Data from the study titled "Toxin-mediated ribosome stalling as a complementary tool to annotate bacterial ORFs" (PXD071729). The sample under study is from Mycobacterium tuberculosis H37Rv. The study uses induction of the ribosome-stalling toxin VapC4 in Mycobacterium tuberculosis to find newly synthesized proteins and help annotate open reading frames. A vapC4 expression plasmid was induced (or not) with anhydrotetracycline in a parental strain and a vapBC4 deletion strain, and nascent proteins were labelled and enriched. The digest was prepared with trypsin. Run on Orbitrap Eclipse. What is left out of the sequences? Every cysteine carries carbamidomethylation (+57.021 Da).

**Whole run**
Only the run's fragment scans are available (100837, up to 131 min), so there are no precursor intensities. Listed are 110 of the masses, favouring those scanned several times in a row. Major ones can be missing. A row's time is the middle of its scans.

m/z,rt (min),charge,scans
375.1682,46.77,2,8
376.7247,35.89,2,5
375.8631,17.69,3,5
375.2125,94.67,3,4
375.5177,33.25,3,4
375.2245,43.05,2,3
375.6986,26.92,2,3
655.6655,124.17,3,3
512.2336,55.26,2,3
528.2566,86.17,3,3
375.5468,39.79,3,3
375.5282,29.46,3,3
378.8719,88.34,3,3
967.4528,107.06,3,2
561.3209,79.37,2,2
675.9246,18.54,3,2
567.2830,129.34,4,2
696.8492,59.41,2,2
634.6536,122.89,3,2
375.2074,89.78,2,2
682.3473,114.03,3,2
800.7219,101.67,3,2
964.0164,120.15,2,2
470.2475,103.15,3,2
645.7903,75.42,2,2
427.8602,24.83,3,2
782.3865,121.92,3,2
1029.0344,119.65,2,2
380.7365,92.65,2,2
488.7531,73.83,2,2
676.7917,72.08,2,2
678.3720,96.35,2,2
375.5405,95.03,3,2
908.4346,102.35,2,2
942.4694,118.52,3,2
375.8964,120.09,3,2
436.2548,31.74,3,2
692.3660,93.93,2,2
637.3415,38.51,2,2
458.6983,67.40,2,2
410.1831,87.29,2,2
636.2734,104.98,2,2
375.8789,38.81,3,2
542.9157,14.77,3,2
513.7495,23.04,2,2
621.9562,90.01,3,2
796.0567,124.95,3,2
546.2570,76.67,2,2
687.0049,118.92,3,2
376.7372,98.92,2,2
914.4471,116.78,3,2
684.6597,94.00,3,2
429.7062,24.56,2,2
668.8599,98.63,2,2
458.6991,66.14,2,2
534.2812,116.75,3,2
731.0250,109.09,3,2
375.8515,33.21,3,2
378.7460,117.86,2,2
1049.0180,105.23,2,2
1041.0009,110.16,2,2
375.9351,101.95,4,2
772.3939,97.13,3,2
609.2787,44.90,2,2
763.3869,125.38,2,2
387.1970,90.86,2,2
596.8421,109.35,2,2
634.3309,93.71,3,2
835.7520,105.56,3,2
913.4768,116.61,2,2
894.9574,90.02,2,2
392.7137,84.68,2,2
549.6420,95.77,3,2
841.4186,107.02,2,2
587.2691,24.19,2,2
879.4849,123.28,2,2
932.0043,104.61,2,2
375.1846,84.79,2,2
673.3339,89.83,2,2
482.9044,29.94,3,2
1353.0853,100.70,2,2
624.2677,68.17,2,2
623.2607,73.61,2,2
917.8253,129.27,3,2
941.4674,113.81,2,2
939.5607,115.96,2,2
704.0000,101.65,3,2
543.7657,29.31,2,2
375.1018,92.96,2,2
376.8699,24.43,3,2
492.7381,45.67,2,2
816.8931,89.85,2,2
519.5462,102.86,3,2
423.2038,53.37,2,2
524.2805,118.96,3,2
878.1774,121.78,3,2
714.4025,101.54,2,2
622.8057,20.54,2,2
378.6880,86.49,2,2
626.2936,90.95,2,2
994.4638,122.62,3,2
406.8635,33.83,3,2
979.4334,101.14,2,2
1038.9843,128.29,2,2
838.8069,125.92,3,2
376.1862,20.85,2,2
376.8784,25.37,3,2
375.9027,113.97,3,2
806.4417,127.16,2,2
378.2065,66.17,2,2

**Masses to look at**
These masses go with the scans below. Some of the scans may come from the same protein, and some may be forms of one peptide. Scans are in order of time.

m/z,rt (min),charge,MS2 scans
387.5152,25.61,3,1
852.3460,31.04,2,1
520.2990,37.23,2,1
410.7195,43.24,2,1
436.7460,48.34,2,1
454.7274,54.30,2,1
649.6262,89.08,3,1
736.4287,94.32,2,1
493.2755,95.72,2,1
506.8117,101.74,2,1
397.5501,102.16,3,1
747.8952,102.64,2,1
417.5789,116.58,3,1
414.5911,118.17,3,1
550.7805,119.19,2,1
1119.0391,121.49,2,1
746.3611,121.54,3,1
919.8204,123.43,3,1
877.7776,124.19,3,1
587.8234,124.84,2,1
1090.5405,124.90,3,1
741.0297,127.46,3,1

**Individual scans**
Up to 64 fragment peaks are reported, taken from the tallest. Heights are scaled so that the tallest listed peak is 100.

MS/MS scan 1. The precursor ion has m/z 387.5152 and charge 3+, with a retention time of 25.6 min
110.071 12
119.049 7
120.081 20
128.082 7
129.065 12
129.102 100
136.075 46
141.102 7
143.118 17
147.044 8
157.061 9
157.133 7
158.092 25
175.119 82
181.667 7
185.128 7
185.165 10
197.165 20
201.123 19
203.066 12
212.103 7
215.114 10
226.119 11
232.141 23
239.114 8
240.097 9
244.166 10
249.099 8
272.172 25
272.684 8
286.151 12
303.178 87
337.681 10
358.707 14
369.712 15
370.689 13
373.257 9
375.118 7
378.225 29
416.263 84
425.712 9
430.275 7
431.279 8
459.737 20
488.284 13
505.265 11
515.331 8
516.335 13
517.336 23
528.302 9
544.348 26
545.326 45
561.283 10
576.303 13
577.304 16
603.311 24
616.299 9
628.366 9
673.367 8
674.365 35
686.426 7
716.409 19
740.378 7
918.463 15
Proposed sequence: YEQHDDVVR, near certain, 99%
Annotation: 110.07 imm. H, 136.08 imm. Y, 158.09 y1-NH3, 175.12 y1, 370.69 y6²⁺, 373.26 y3, 425.71 y7-H2O²⁺, 488.28 y4, 603.31 y5, 740.38 y6
Likely interfering peptide: KISDGDKLAGR/3 at m/z 387.22, with 232.14 y2, 303.18 y3, 416.26 y4, 616.30 b6, 716.41 y7, 918.46 y9

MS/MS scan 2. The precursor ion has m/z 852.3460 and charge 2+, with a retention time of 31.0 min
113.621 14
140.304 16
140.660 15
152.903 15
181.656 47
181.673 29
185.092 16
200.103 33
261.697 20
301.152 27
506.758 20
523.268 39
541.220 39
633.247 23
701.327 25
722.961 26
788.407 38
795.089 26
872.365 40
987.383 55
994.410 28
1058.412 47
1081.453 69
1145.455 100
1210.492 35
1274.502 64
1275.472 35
Proposed sequence: ETAQESADSM[Oxidation]DANYR, very likely, 90%
Annotation: 200.10 int(AQ), 301.15 int(TAQ), 523.27 y4, 541.22 b5-H2O, 872.37 y7, 987.38 y8, 1058.41 y9, 1081.45 y10-CH4SO, 1145.46 y10, 1274.50 y11

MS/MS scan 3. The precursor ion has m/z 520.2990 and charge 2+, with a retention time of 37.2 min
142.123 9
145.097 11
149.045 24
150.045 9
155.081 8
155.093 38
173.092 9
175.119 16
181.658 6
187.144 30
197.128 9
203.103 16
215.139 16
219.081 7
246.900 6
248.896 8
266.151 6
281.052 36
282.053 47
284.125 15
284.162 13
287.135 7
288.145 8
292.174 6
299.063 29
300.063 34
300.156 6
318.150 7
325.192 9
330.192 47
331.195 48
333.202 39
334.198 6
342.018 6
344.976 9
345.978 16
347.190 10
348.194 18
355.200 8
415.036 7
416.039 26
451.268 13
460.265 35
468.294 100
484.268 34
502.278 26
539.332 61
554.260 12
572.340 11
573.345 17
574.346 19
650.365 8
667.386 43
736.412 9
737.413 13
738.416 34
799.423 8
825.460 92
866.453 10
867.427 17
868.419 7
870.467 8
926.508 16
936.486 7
Proposed sequence: LTSAQAPPVR, near certain, 99%
Annotation: 175.12 y1, 187.14 a2, 197.13 b2-H2O, 215.14 b2, 266.15 int(APP), 284.16 b3-H2O, 287.14 int(SAQ), 334.20 y6²⁺, 355.20 b4-H2O, 451.27 y4-NH3, 468.29 y4, 539.33 y5, 650.37 y6-NH3, 667.39 y6, 825.46 y8, 926.51 y9

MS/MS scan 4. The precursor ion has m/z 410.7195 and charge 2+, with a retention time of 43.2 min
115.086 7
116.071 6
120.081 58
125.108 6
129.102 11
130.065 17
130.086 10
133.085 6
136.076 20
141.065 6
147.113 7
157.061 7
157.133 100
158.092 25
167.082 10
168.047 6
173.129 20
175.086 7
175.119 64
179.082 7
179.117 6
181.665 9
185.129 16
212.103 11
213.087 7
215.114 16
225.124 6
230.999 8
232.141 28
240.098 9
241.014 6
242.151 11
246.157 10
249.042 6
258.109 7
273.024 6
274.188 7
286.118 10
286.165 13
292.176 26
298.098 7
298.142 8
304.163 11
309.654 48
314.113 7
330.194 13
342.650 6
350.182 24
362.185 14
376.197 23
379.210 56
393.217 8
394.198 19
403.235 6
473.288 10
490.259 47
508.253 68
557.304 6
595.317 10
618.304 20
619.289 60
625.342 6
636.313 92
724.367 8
Proposed sequence: ALQEFGR, near certain, 99%
Annotation: 120.08 imm. F, 157.13 a2, 158.09 y1-NH3, 175.12 y1, 185.13 b2, 215.11 y2-NH3, 232.14 y2, 240.10 int(QE-H2O), 242.15 int(LQ), 258.11 int(QE), 309.65 y5-H2O²⁺, 362.19 y3-NH3, 379.21 y3, 508.25 y4, 618.30 y5-H2O, 619.29 y5-NH3, 636.31 y5

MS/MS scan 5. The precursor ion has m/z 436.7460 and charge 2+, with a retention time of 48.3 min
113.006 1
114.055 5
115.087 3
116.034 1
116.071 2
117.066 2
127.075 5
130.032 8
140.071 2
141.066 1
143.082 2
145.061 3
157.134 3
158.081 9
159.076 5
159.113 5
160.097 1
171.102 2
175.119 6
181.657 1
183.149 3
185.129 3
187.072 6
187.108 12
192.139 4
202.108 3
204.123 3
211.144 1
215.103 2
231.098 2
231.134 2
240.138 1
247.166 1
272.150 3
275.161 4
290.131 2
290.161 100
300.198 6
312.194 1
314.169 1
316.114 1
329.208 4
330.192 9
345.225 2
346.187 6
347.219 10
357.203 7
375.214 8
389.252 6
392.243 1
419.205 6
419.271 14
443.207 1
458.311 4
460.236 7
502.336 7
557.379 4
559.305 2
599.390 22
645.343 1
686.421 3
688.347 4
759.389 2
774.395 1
Proposed sequence: SGEPLTIR, very likely, 90%
Annotation: 117.07 a2, 145.06 b2, 175.12 y1, 300.20 y5²⁺, 389.25 y3, 502.34 y4, 599.39 y5
Likely interfering peptide: LAEVPMGR/2 at m/z 436.74, with 185.13 b2, 314.17 b3, 460.24 y4, 559.31 y5, 688.35 y6, 759.39 y7

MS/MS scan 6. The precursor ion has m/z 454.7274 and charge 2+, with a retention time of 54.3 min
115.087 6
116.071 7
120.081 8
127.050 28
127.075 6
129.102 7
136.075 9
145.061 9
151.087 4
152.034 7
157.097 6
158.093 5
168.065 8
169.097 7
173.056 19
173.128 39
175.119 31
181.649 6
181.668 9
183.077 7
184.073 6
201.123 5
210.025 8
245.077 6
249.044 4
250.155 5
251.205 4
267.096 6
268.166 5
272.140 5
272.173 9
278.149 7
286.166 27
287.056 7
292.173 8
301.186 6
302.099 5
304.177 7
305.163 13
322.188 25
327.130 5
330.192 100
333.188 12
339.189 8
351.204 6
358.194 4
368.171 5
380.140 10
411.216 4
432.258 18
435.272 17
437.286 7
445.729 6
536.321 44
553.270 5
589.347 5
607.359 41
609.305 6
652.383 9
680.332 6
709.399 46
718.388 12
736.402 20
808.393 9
Proposed sequence: GDEATIFR, near certain, 99%
Annotation: 120.08 imm. F, 145.06 a2, 158.09 y1-NH3, 173.06 b2, 175.12 y1, 302.10 b3, 304.18 y2-H2O, 305.16 y2-NH3, 322.19 y2, 435.27 y3, 536.32 y4, 589.35 y5-H2O, 607.36 y5, 718.39 y6-H2O, 736.40 y6

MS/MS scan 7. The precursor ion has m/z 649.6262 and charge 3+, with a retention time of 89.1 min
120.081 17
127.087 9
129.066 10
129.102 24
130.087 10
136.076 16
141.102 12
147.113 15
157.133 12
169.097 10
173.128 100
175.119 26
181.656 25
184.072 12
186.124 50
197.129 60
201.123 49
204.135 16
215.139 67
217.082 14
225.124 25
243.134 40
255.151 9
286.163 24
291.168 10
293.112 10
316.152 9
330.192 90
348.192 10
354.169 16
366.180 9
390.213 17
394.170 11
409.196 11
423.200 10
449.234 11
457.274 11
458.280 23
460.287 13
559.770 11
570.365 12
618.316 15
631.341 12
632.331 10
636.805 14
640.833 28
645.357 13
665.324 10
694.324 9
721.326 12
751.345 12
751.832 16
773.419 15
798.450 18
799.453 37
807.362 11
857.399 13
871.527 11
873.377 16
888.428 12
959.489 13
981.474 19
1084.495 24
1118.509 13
Proposed sequence: SLDEGGDGPHGVMSGTTGSGK isolated at M+1, near certain, 99%
Annotation: 129.10 y1-H2O, 130.09 y1-NH3, 147.11 y1, 173.13 a2, 186.12 y2-H2O, 201.12 b2, 204.14 y2, 225.12 y5²⁺, 291.17 y3, 316.15 b3, 348.19 y4, 449.23 y5, 559.77 y12²⁺, 636.81 y14²⁺, 751.35 y17²⁺, 807.36 y9-H2O, 873.38 y19²⁺, 981.47 y11

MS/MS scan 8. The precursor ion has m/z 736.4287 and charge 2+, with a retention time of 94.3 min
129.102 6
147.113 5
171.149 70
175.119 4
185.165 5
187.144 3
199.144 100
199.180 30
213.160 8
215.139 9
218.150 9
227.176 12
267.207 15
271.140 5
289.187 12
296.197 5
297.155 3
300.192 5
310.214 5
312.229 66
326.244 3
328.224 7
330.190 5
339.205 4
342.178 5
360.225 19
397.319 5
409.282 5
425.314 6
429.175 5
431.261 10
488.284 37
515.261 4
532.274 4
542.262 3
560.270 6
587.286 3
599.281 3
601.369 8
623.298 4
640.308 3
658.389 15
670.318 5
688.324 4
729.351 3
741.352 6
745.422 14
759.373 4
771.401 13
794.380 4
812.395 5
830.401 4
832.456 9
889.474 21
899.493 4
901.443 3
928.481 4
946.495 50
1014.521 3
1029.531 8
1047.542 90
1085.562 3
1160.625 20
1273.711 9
Proposed sequence: VVLITGGSSGIGAAAAK, near certain, 99%
Annotation: 129.10 y1-H2O, 147.11 y1, 171.15 a2, 185.17 int(VL-CO), 187.14 int(IT-CO), 199.14 b2, 199.18 int(LI-CO), 213.16 int(VL), 215.14 int(IT), 218.15 y2, 227.18 int(LI), 271.14 int(GAAA), 289.19 y3, 310.21 int(LIT-H2O), 312.23 b3, 326.24 int(VLI), 328.22 int(LIT), 360.23 y4, 397.32 a4, 425.31 b4, 431.26 y5, 488.28 y6, 601.37 y7, 658.39 y8, 745.42 y9, 832.46 y10, 889.47 y11, 928.48 y12-H2O, 946.50 y12, 1029.53 y13-H2O, 1047.54 y13, 1160.63 y14, 1273.71 y15

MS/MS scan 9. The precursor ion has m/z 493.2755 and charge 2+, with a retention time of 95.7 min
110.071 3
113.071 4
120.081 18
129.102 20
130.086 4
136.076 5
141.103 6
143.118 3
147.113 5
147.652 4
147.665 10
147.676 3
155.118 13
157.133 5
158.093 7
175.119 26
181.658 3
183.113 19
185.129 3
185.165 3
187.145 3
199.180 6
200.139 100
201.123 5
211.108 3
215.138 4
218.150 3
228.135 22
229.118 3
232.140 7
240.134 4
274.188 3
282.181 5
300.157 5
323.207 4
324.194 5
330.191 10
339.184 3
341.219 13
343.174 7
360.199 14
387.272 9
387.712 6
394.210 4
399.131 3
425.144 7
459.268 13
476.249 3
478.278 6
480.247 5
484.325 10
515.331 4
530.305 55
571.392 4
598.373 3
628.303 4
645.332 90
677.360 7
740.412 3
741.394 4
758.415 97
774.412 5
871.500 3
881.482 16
Proposed sequence: NLLDAVQGR, near certain, 99%
Annotation: 158.09 y1-NH3, 175.12 y1, 200.14 a2, 201.12 int(LD-CO), 211.11 b2-NH3, 228.14 b2, 229.12 int(LD), 232.14 y2, 300.16 int(LDA), 323.21 b3-H2O, 324.19 b3-NH3, 341.22 b3, 343.17 y3-NH3, 360.20 y3, 459.27 y4, 530.31 y5, 628.30 y6-NH3, 645.33 y6, 740.41 y7-H2O, 741.39 y7-NH3, 758.42 y7, 871.50 y8

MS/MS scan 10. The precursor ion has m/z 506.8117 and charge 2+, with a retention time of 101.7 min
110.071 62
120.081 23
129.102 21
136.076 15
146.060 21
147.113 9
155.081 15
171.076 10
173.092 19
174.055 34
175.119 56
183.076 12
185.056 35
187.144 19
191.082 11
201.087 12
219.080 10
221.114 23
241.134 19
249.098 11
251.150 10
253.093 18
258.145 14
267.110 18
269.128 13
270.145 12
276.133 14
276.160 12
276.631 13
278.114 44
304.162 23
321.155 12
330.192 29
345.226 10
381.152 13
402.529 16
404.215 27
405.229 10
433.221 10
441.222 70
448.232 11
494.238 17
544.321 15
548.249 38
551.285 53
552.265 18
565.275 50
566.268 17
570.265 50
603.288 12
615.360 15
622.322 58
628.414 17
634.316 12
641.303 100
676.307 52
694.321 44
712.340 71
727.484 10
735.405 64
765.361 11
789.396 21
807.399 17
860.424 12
Proposed sequence: ADVVLLVGAR, very likely, 90%
Annotation: 175.12 y1, 258.15 a3, 628.41 y6, 727.48 y7
Likely interfering peptide: EALHDQLAAEHER/3 at m/z 506.91, with 201.09 b2, 304.16 y2, 441.22 y3, 570.27 y4, 641.30 y5, 694.32 b6, 712.34 y6, 807.40 b7

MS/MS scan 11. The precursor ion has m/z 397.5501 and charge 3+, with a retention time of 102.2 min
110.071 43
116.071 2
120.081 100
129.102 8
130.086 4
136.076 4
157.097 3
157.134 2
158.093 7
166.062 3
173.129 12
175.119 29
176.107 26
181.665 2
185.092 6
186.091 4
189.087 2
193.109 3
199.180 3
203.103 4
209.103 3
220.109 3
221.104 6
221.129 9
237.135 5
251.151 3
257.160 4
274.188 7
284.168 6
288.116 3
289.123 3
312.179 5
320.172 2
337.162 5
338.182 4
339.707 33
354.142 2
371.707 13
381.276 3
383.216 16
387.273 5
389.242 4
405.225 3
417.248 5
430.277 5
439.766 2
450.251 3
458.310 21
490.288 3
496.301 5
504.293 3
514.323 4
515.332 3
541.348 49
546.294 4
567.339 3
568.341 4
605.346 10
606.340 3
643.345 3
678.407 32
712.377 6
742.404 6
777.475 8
Proposed sequence: FTTVHM[Oxidation]ALVR, near certain, 99%
Annotation: 110.07 imm. H, 120.08 imm. F, 158.09 y1-NH3, 175.12 y1, 185.09 int(TT-H2O), 203.10 int(TT), 221.13 a2, 237.14 int(VH), 257.16 y2-NH3, 274.19 y2, 320.17 int(TVH-H2O), 338.18 int(TVH), 339.71 y6-CH4SO²⁺, 371.71 y6²⁺, 387.27 y3, 458.31 y4, 541.35 y5-CH4SO, 605.35 y5, 678.41 y6-CH4SO, 742.40 y6, 777.48 y7-CH4SO
Likely interfering peptide: DTHKSEIAHR/3 at m/z 398.54, with 312.18 y2, 354.14 b3, 383.22 y3, 496.30 y4, 712.38 y6

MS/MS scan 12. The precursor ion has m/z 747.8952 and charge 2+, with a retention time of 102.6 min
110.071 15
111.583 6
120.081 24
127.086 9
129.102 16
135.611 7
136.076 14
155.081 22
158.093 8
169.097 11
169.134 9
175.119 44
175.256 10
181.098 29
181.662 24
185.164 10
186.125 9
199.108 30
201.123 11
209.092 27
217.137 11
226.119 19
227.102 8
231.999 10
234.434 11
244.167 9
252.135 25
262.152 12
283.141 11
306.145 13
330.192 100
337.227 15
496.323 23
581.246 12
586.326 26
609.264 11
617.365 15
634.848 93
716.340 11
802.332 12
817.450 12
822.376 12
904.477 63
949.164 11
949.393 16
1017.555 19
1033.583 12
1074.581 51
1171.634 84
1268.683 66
Proposed sequence: EPPPGLSAEELLSR, near certain, 99%
Annotation: 127.09 int(PG-CO), 155.08 int(PG), 158.09 y1-NH3, 175.12 y1, 199.11 a2, 201.12 int(LS), 209.09 b2-H2O, 227.10 b2, 252.14 int(PPG), 262.15 y2, 306.15 b3-H2O, 586.33 y11²⁺, 617.37 y5, 634.85 y12²⁺, 817.45 y7, 904.48 y8, 1017.56 y9, 1074.58 y10, 1171.63 y11, 1268.68 y12

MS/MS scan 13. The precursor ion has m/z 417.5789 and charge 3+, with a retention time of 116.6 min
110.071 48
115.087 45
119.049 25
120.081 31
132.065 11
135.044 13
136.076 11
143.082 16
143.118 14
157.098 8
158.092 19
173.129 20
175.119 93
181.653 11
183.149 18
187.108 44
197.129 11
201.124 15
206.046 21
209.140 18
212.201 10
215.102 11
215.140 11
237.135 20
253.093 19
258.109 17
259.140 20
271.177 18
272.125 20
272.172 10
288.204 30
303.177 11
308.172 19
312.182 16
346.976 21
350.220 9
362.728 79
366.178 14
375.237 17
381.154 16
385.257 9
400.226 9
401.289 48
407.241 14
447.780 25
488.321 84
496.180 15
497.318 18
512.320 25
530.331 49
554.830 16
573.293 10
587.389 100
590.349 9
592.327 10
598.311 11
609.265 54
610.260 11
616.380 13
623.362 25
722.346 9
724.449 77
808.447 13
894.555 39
Proposed sequence: AADVGLHVIVTR, near certain, 99%
Annotation: 110.07 imm. H, 115.09 a2, 143.08 b2, 157.10 int(VG), 158.09 y1-NH3, 173.13 int(VT-CO), 175.12 y1, 187.11 int(DV-CO), 201.12 int(VT), 209.14 int(HV-CO), 215.10 int(DV), 237.14 int(HV), 258.11 b3, 259.14 y2-NH3, 272.13 int(DVG), 308.17 int(GLH), 350.22 int(LHV), 362.73 y6²⁺, 375.24 y3, 407.24 int(VGLH), 447.78 y8²⁺, 488.32 y4, 497.32 y9²⁺, 554.83 y10²⁺, 587.39 y5, 590.35 y11²⁺, 724.45 y6, 894.56 y8

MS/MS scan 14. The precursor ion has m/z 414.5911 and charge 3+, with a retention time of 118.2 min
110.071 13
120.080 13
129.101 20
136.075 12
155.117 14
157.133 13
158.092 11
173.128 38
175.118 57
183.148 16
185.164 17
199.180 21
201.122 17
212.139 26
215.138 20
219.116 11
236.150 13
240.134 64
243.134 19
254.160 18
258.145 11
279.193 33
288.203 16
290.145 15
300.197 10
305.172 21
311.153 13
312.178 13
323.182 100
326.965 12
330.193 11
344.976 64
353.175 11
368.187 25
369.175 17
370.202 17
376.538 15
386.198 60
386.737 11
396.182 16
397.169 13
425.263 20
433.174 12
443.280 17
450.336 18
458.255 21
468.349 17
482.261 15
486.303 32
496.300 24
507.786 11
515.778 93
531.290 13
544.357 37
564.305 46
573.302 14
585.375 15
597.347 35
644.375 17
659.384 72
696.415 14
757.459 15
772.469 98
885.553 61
Proposed sequence: VGTVIIDQLRK, near certain, 99%
Annotation: 129.10 a2, 240.13 b3-H2O, 258.15 b3, 330.19 y5²⁺, 386.74 y6²⁺, 443.28 y7²⁺, 544.36 y4, 659.38 y5, 772.47 y6, 885.55 y7
Likely interfering peptide: M[Oxidation]VDALVTALHR/3 at m/z 414.56, with 175.12 y1, 312.18 y2, 425.26 y3, 433.17 b4, 496.30 y4, 597.35 y5, 696.42 y6

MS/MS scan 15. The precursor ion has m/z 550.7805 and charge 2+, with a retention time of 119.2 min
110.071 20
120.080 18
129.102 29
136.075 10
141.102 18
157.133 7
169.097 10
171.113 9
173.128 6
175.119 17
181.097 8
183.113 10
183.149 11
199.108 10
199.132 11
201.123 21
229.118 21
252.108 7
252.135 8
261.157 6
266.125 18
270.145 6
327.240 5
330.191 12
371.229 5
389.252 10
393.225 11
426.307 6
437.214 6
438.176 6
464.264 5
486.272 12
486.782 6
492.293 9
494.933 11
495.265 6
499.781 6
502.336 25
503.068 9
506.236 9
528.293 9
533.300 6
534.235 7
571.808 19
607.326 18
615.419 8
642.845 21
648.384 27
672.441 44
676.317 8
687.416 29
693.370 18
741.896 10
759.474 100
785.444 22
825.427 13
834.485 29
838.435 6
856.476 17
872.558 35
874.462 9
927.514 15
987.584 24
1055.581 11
Proposed sequence: no confident match

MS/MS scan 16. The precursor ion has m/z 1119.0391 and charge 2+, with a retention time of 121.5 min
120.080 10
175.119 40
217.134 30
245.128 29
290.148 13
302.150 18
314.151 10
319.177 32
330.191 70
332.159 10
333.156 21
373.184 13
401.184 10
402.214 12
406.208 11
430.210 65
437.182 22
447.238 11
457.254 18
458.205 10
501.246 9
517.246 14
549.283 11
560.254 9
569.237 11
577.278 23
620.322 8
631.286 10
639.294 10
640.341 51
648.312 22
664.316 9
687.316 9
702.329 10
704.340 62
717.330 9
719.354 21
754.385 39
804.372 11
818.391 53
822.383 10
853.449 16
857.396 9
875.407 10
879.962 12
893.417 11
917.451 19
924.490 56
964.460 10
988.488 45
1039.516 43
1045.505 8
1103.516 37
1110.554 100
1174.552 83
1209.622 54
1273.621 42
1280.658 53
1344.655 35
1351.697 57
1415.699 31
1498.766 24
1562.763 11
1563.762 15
Proposed sequence: ASSPFGQFAAVADAVNPAVM[Oxidation]DR, near certain, 99%
Annotation: 120.08 imm. F, 175.12 y1, 290.15 y2, 302.15 int(PFG), 314.15 int(SPF-H2O), 332.16 int(SPF), 333.16 int(FGQ), 373.18 y3-CH4SO, 430.21 int(PFGQ), 437.18 y3, 577.28 int(PFGQF), 640.34 y6-CH4SO, 648.31 int(PFGQFA), 664.32 y13-NH3²⁺, 687.32 y6-NH3, 704.34 y6, 754.39 y7-CH4SO, 804.37 b8-H2O, 818.39 y7, 822.38 b8, 853.45 y8-CH4SO, 875.41 b9-H2O, 893.42 b9, 917.45 y8, 924.49 y9-CH4SO, 964.46 b10, 988.49 y9, 1039.52 y10-CH4SO, 1045.51 b11-H2O, 1103.52 y10, 1110.55 y11-CH4SO, 1174.55 y11, 1209.62 y12-CH4SO, 1273.62 y12, 1280.66 y13-CH4SO, 1344.66 y13, 1351.70 y14-CH4SO, 1415.70 y14, 1498.77 y15-CH4SO, 1562.76 y15, 1563.76 y15 iso1

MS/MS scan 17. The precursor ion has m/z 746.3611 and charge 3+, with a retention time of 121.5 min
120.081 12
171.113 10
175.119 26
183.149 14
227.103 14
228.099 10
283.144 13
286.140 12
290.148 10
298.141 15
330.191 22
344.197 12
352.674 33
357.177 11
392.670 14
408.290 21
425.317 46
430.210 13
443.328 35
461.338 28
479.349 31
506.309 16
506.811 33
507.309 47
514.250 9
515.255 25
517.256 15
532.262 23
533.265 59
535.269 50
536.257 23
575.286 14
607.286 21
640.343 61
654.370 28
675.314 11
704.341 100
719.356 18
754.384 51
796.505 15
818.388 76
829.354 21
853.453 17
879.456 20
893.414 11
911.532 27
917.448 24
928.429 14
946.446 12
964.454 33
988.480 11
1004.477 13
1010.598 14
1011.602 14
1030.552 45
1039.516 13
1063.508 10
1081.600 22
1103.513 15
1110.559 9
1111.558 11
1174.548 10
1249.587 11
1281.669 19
Same neutral mass as scan 16, at another charge and at about the same time. Recurring here: scan 16's y1, y2, y6, y7, y8, y9, y10 and y11.
Proposed sequence: ASSPFGQFAAVADAVNPAVM[Oxidation]DR, near certain, 99%
Annotation: 120.08 imm. F, 175.12 y1, 228.10 b3-H2O, 286.14 int(VAD), 290.15 y2, 352.67 y6²⁺, 357.18 int(AVAD), 430.21 int(PFGQ), 536.26 y4, 607.29 y5, 640.34 y6-CH4SO, 675.31 b7, 704.34 y6, 754.38 y7-CH4SO, 818.39 y7, 853.45 y8-CH4SO, 893.41 b9, 917.45 y8, 946.45 b10-H2O, 964.45 b10, 988.48 y9, 1039.52 y10-CH4SO, 1063.51 b11, 1103.51 y10, 1110.56 y11-CH4SO, 1111.56 y11-CH4SO iso1, 1174.55 y11, 1249.59 b13

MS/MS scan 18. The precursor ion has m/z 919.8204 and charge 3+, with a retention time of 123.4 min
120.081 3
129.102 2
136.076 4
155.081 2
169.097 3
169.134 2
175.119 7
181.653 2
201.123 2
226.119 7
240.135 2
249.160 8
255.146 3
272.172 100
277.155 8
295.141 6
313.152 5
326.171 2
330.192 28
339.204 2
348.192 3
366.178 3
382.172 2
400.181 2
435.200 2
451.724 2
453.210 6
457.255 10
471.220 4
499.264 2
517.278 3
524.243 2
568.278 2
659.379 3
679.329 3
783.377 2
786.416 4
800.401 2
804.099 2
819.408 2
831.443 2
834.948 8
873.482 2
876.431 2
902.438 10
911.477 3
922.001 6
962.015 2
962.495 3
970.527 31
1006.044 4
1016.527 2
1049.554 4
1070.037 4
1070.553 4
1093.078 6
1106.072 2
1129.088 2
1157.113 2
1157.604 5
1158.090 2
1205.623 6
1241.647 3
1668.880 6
Proposed sequence: LYAPGASSAPPPAPGRPSAQVWLVDPR, very likely, 90%
Annotation: 136.08 imm. Y, 155.08 int(PG), 169.10 int(AP), 175.12 y1, 226.12 int(APG), 249.16 a2, 255.15 y2-NH3, 272.17 y2, 277.16 b2, 313.15 int(PGAS), 348.19 b3, 400.18 int(PGASS), 471.22 int(PGASSA), 517.28 int(PPPAPG), 800.40 b9-H2O, 873.48 y16²⁺, 922.00 y17²⁺, 962.02 y18-NH3²⁺, 970.53 y18²⁺, 1006.04 y19²⁺, 1049.55 y20²⁺, 1093.08 y21²⁺, 1157.11 y23²⁺, 1157.60 y23²⁺ iso1, 1205.62 y24²⁺

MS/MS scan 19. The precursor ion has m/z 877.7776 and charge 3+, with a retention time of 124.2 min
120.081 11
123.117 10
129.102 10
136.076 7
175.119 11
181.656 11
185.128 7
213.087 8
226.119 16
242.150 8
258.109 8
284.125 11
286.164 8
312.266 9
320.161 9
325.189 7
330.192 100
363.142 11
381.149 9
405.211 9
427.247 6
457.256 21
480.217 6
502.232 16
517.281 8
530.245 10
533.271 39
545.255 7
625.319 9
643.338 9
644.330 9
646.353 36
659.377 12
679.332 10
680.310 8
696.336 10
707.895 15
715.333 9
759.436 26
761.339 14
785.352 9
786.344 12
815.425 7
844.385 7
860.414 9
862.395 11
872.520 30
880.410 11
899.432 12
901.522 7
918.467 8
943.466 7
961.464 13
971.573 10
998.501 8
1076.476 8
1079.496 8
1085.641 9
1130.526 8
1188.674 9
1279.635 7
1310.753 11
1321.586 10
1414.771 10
Proposed sequence: HDQPPWTVDTSGPGANVLILGAGGSGK, near certain, 99%
Annotation: 129.10 y1-H2O, 226.12 int(PGA), 242.15 int(LGA), 363.14 b3-H2O, 381.15 b3, 405.21 y5, 502.23 int(WTVD), 533.27 y7, 646.35 y8, 696.34 int(PPWTVD), 759.44 y9, 761.34 b6, 844.39 b7-H2O, 862.40 b7, 872.52 y10, 880.41 b17²⁺, 961.46 b8, 971.57 y11, 1076.48 b9, 1085.64 y12, 1310.75 y15, 1321.59 b12

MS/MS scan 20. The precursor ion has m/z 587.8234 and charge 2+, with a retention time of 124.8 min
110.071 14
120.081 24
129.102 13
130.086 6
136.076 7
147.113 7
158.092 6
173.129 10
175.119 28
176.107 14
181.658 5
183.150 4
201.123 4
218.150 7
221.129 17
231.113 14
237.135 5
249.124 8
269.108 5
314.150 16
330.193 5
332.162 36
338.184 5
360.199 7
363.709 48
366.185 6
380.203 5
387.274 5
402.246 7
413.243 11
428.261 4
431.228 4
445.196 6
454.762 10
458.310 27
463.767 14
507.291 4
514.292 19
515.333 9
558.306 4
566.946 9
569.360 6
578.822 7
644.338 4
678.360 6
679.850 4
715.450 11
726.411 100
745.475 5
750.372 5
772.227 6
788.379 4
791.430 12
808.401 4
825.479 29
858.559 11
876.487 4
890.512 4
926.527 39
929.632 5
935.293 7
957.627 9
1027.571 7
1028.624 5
Relative to scan 11, this peptide measures about 16.00 Da lighter. Shared peaks include scan 11's y1, y3 and y4. Moved by the same mass, divided by the ion's charge: scan 11's y6 to 726.41, y6²⁺ to 363.71.
Proposed sequence: FTTVHMALVR, near certain, 99%
Annotation: 110.07 imm. H, 120.08 imm. F, 158.09 y1-NH3, 173.13 int(TV-CO), 175.12 y1, 201.12 int(TV), 221.13 a2, 231.11 b2-H2O, 237.14 int(VH), 249.12 b2, 269.11 int(HM), 332.16 b3-H2O, 338.18 int(TVH), 363.71 y6²⁺, 387.27 y3, 413.24 y7²⁺, 431.23 b4-H2O, 454.76 y8-H2O²⁺, 458.31 y4, 463.77 y8²⁺, 514.29 y9²⁺, 578.82 prec-H2O²⁺, 726.41 y6, 788.38 b7, 825.48 y7, 926.53 y8, 1027.57 y9

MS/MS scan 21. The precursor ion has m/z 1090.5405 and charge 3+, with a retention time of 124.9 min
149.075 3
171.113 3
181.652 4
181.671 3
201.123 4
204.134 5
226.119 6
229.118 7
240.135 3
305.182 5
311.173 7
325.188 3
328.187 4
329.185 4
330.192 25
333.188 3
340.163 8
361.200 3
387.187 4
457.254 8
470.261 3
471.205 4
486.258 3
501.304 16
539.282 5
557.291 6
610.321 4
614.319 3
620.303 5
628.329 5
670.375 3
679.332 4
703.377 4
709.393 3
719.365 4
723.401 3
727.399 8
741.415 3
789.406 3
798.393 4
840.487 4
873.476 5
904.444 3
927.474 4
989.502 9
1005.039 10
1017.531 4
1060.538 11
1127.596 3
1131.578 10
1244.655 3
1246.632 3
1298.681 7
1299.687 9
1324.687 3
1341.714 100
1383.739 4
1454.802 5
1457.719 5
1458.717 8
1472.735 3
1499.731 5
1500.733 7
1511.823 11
Proposed sequence: VGVGMTRPEVTWGEPQNMPTDIELEPVTGK isolated at M+2, toss-up, 55%
Annotation: 204.13 y2, 305.18 y3, 501.30 y5, 927.47 b9, 1127.60 b11, 1298.68 y12, 1299.69 y12 iso1, 1499.73 b14, 1500.73 b14 iso1

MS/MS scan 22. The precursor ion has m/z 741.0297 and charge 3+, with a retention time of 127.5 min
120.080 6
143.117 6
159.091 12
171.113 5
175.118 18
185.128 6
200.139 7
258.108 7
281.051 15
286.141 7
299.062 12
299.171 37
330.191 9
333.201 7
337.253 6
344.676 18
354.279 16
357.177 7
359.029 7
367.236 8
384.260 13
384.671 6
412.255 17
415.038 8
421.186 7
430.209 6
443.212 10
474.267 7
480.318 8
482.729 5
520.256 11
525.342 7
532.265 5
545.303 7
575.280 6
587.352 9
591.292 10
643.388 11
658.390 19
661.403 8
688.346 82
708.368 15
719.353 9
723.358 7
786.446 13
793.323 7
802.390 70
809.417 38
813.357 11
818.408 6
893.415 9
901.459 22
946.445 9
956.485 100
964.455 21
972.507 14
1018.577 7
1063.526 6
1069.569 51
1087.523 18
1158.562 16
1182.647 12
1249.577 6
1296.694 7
Against scan 17, this peptide measures about 15.99 Da lighter. Shared peaks include scan 17's b9, b10, b11, b13 and y1. Shifted by that mass, divided by the ion's charge: that scan's y4 to 520.26, y5 to 591.29, y6 to 688.35, y6²⁺ to 344.68, y7 to 802.39.
Proposed sequence: ASSPFGQFAAVADAVNPAVMDR, near certain, 99%
Annotation: 120.08 imm. F, 175.12 y1, 258.11 int(ADA), 286.14 int(VAD), 344.68 y6²⁺, 357.18 int(AVAD), 421.19 y3, 430.21 int(PFGQ), 520.26 y4, 591.29 y5, 688.35 y6, 802.39 y7, 893.42 b9, 901.46 y8, 946.45 b10-H2O, 964.46 b10, 1063.53 b11, 1087.52 y10, 1158.56 y11, 1249.58 b13
Likely interfering peptide: LANLLFTYELQR/2 at m/z 740.91, with 185.13 b2, 299.17 b3, 412.26 b4, 525.34 b5, 545.30 y4, 708.37 y5, 809.42 y6, 956.49 y7, 1069.57 y8, 1182.65 y9, 1296.69 y10

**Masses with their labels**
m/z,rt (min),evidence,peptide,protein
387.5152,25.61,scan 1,YEQHDDVVR,Rv2001
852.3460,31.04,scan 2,ETAQESADSM[Oxidation]DANYR,eccC5
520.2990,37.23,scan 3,LTSAQAPPVR,eccC5
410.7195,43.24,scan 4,ALQEFGR,eccC5
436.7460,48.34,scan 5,SGEPLTIR,Rv2001
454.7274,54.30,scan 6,GDEATIFR,oxcA
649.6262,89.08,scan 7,SLDEGGDGPHGVMSGTTGSGK isolated at M+1,eccC5
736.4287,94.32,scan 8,VVLITGGSSGIGAAAAK,Rv1543
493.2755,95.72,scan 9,NLLDAVQGR,Rv1543
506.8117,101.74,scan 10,ADVVLLVGAR,oxcA
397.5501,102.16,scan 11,FTTVHM[Oxidation]ALVR,Rv1543
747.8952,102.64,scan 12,EPPPGLSAEELLSR,eccC5
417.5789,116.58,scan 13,AADVGLHVIVTR,eccC5
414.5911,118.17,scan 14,VGTVIIDQLRK,eccC5
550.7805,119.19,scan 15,unknown,-
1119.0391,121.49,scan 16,ASSPFGQFAAVADAVNPAVM[Oxidation]DR,Rv1543
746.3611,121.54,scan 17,ASSPFGQFAAVADAVNPAVM[Oxidation]DR,Rv1543
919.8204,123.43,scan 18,LYAPGASSAPPPAPGRPSAQVWLVDPR,eccC5
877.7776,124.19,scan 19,HDQPPWTVDTSGPGANVLILGAGGSGK,eccC5
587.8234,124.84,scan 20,FTTVHMALVR,Rv1543
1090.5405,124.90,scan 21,VGVGMTRPEVTWGEPQNMPTDIELEPVTGK isolated at M+2 (uncertain),"eccC5, if the peptide is right"
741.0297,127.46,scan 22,ASSPFGQFAAVADAVNPAVMDR,Rv1543

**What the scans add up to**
- Scans 1 and 5: 2 peptides of Uncharacterized protein Rv2001 (Rv2001, P9WLN5). These scans cover residues 216-232 of its 250 residues.
- Scans 2, 3, 4, 7, 12, 13, 14, 18 and 19: 9 peptides of ESX-5 secretion system protein EccC5 (eccC5, P9WNA5). These scans cover residues 116-130, 195-201, 485-505, 792-802, 856-882, 1115-1124, 1198-1224, 1261-1274 and 1310-1321 of its 1391 residues. Scan 21 may belong here too.
- Scans 6 and 10: 2 peptides of Probable oxalyl-CoA decarboxylase OxcA (oxcA, O53639). These scans cover residues 276-285 and 486-493 of its 582 residues.
- Scans 8, 9, 11, 16, 17, 20 and 22: 4 peptides of Uncharacterized oxidoreductase Rv1543 (Rv1543, P9WGS1). These scans cover residues 37-45, 55-71, 232-241 and 277-298 of its 341 residues.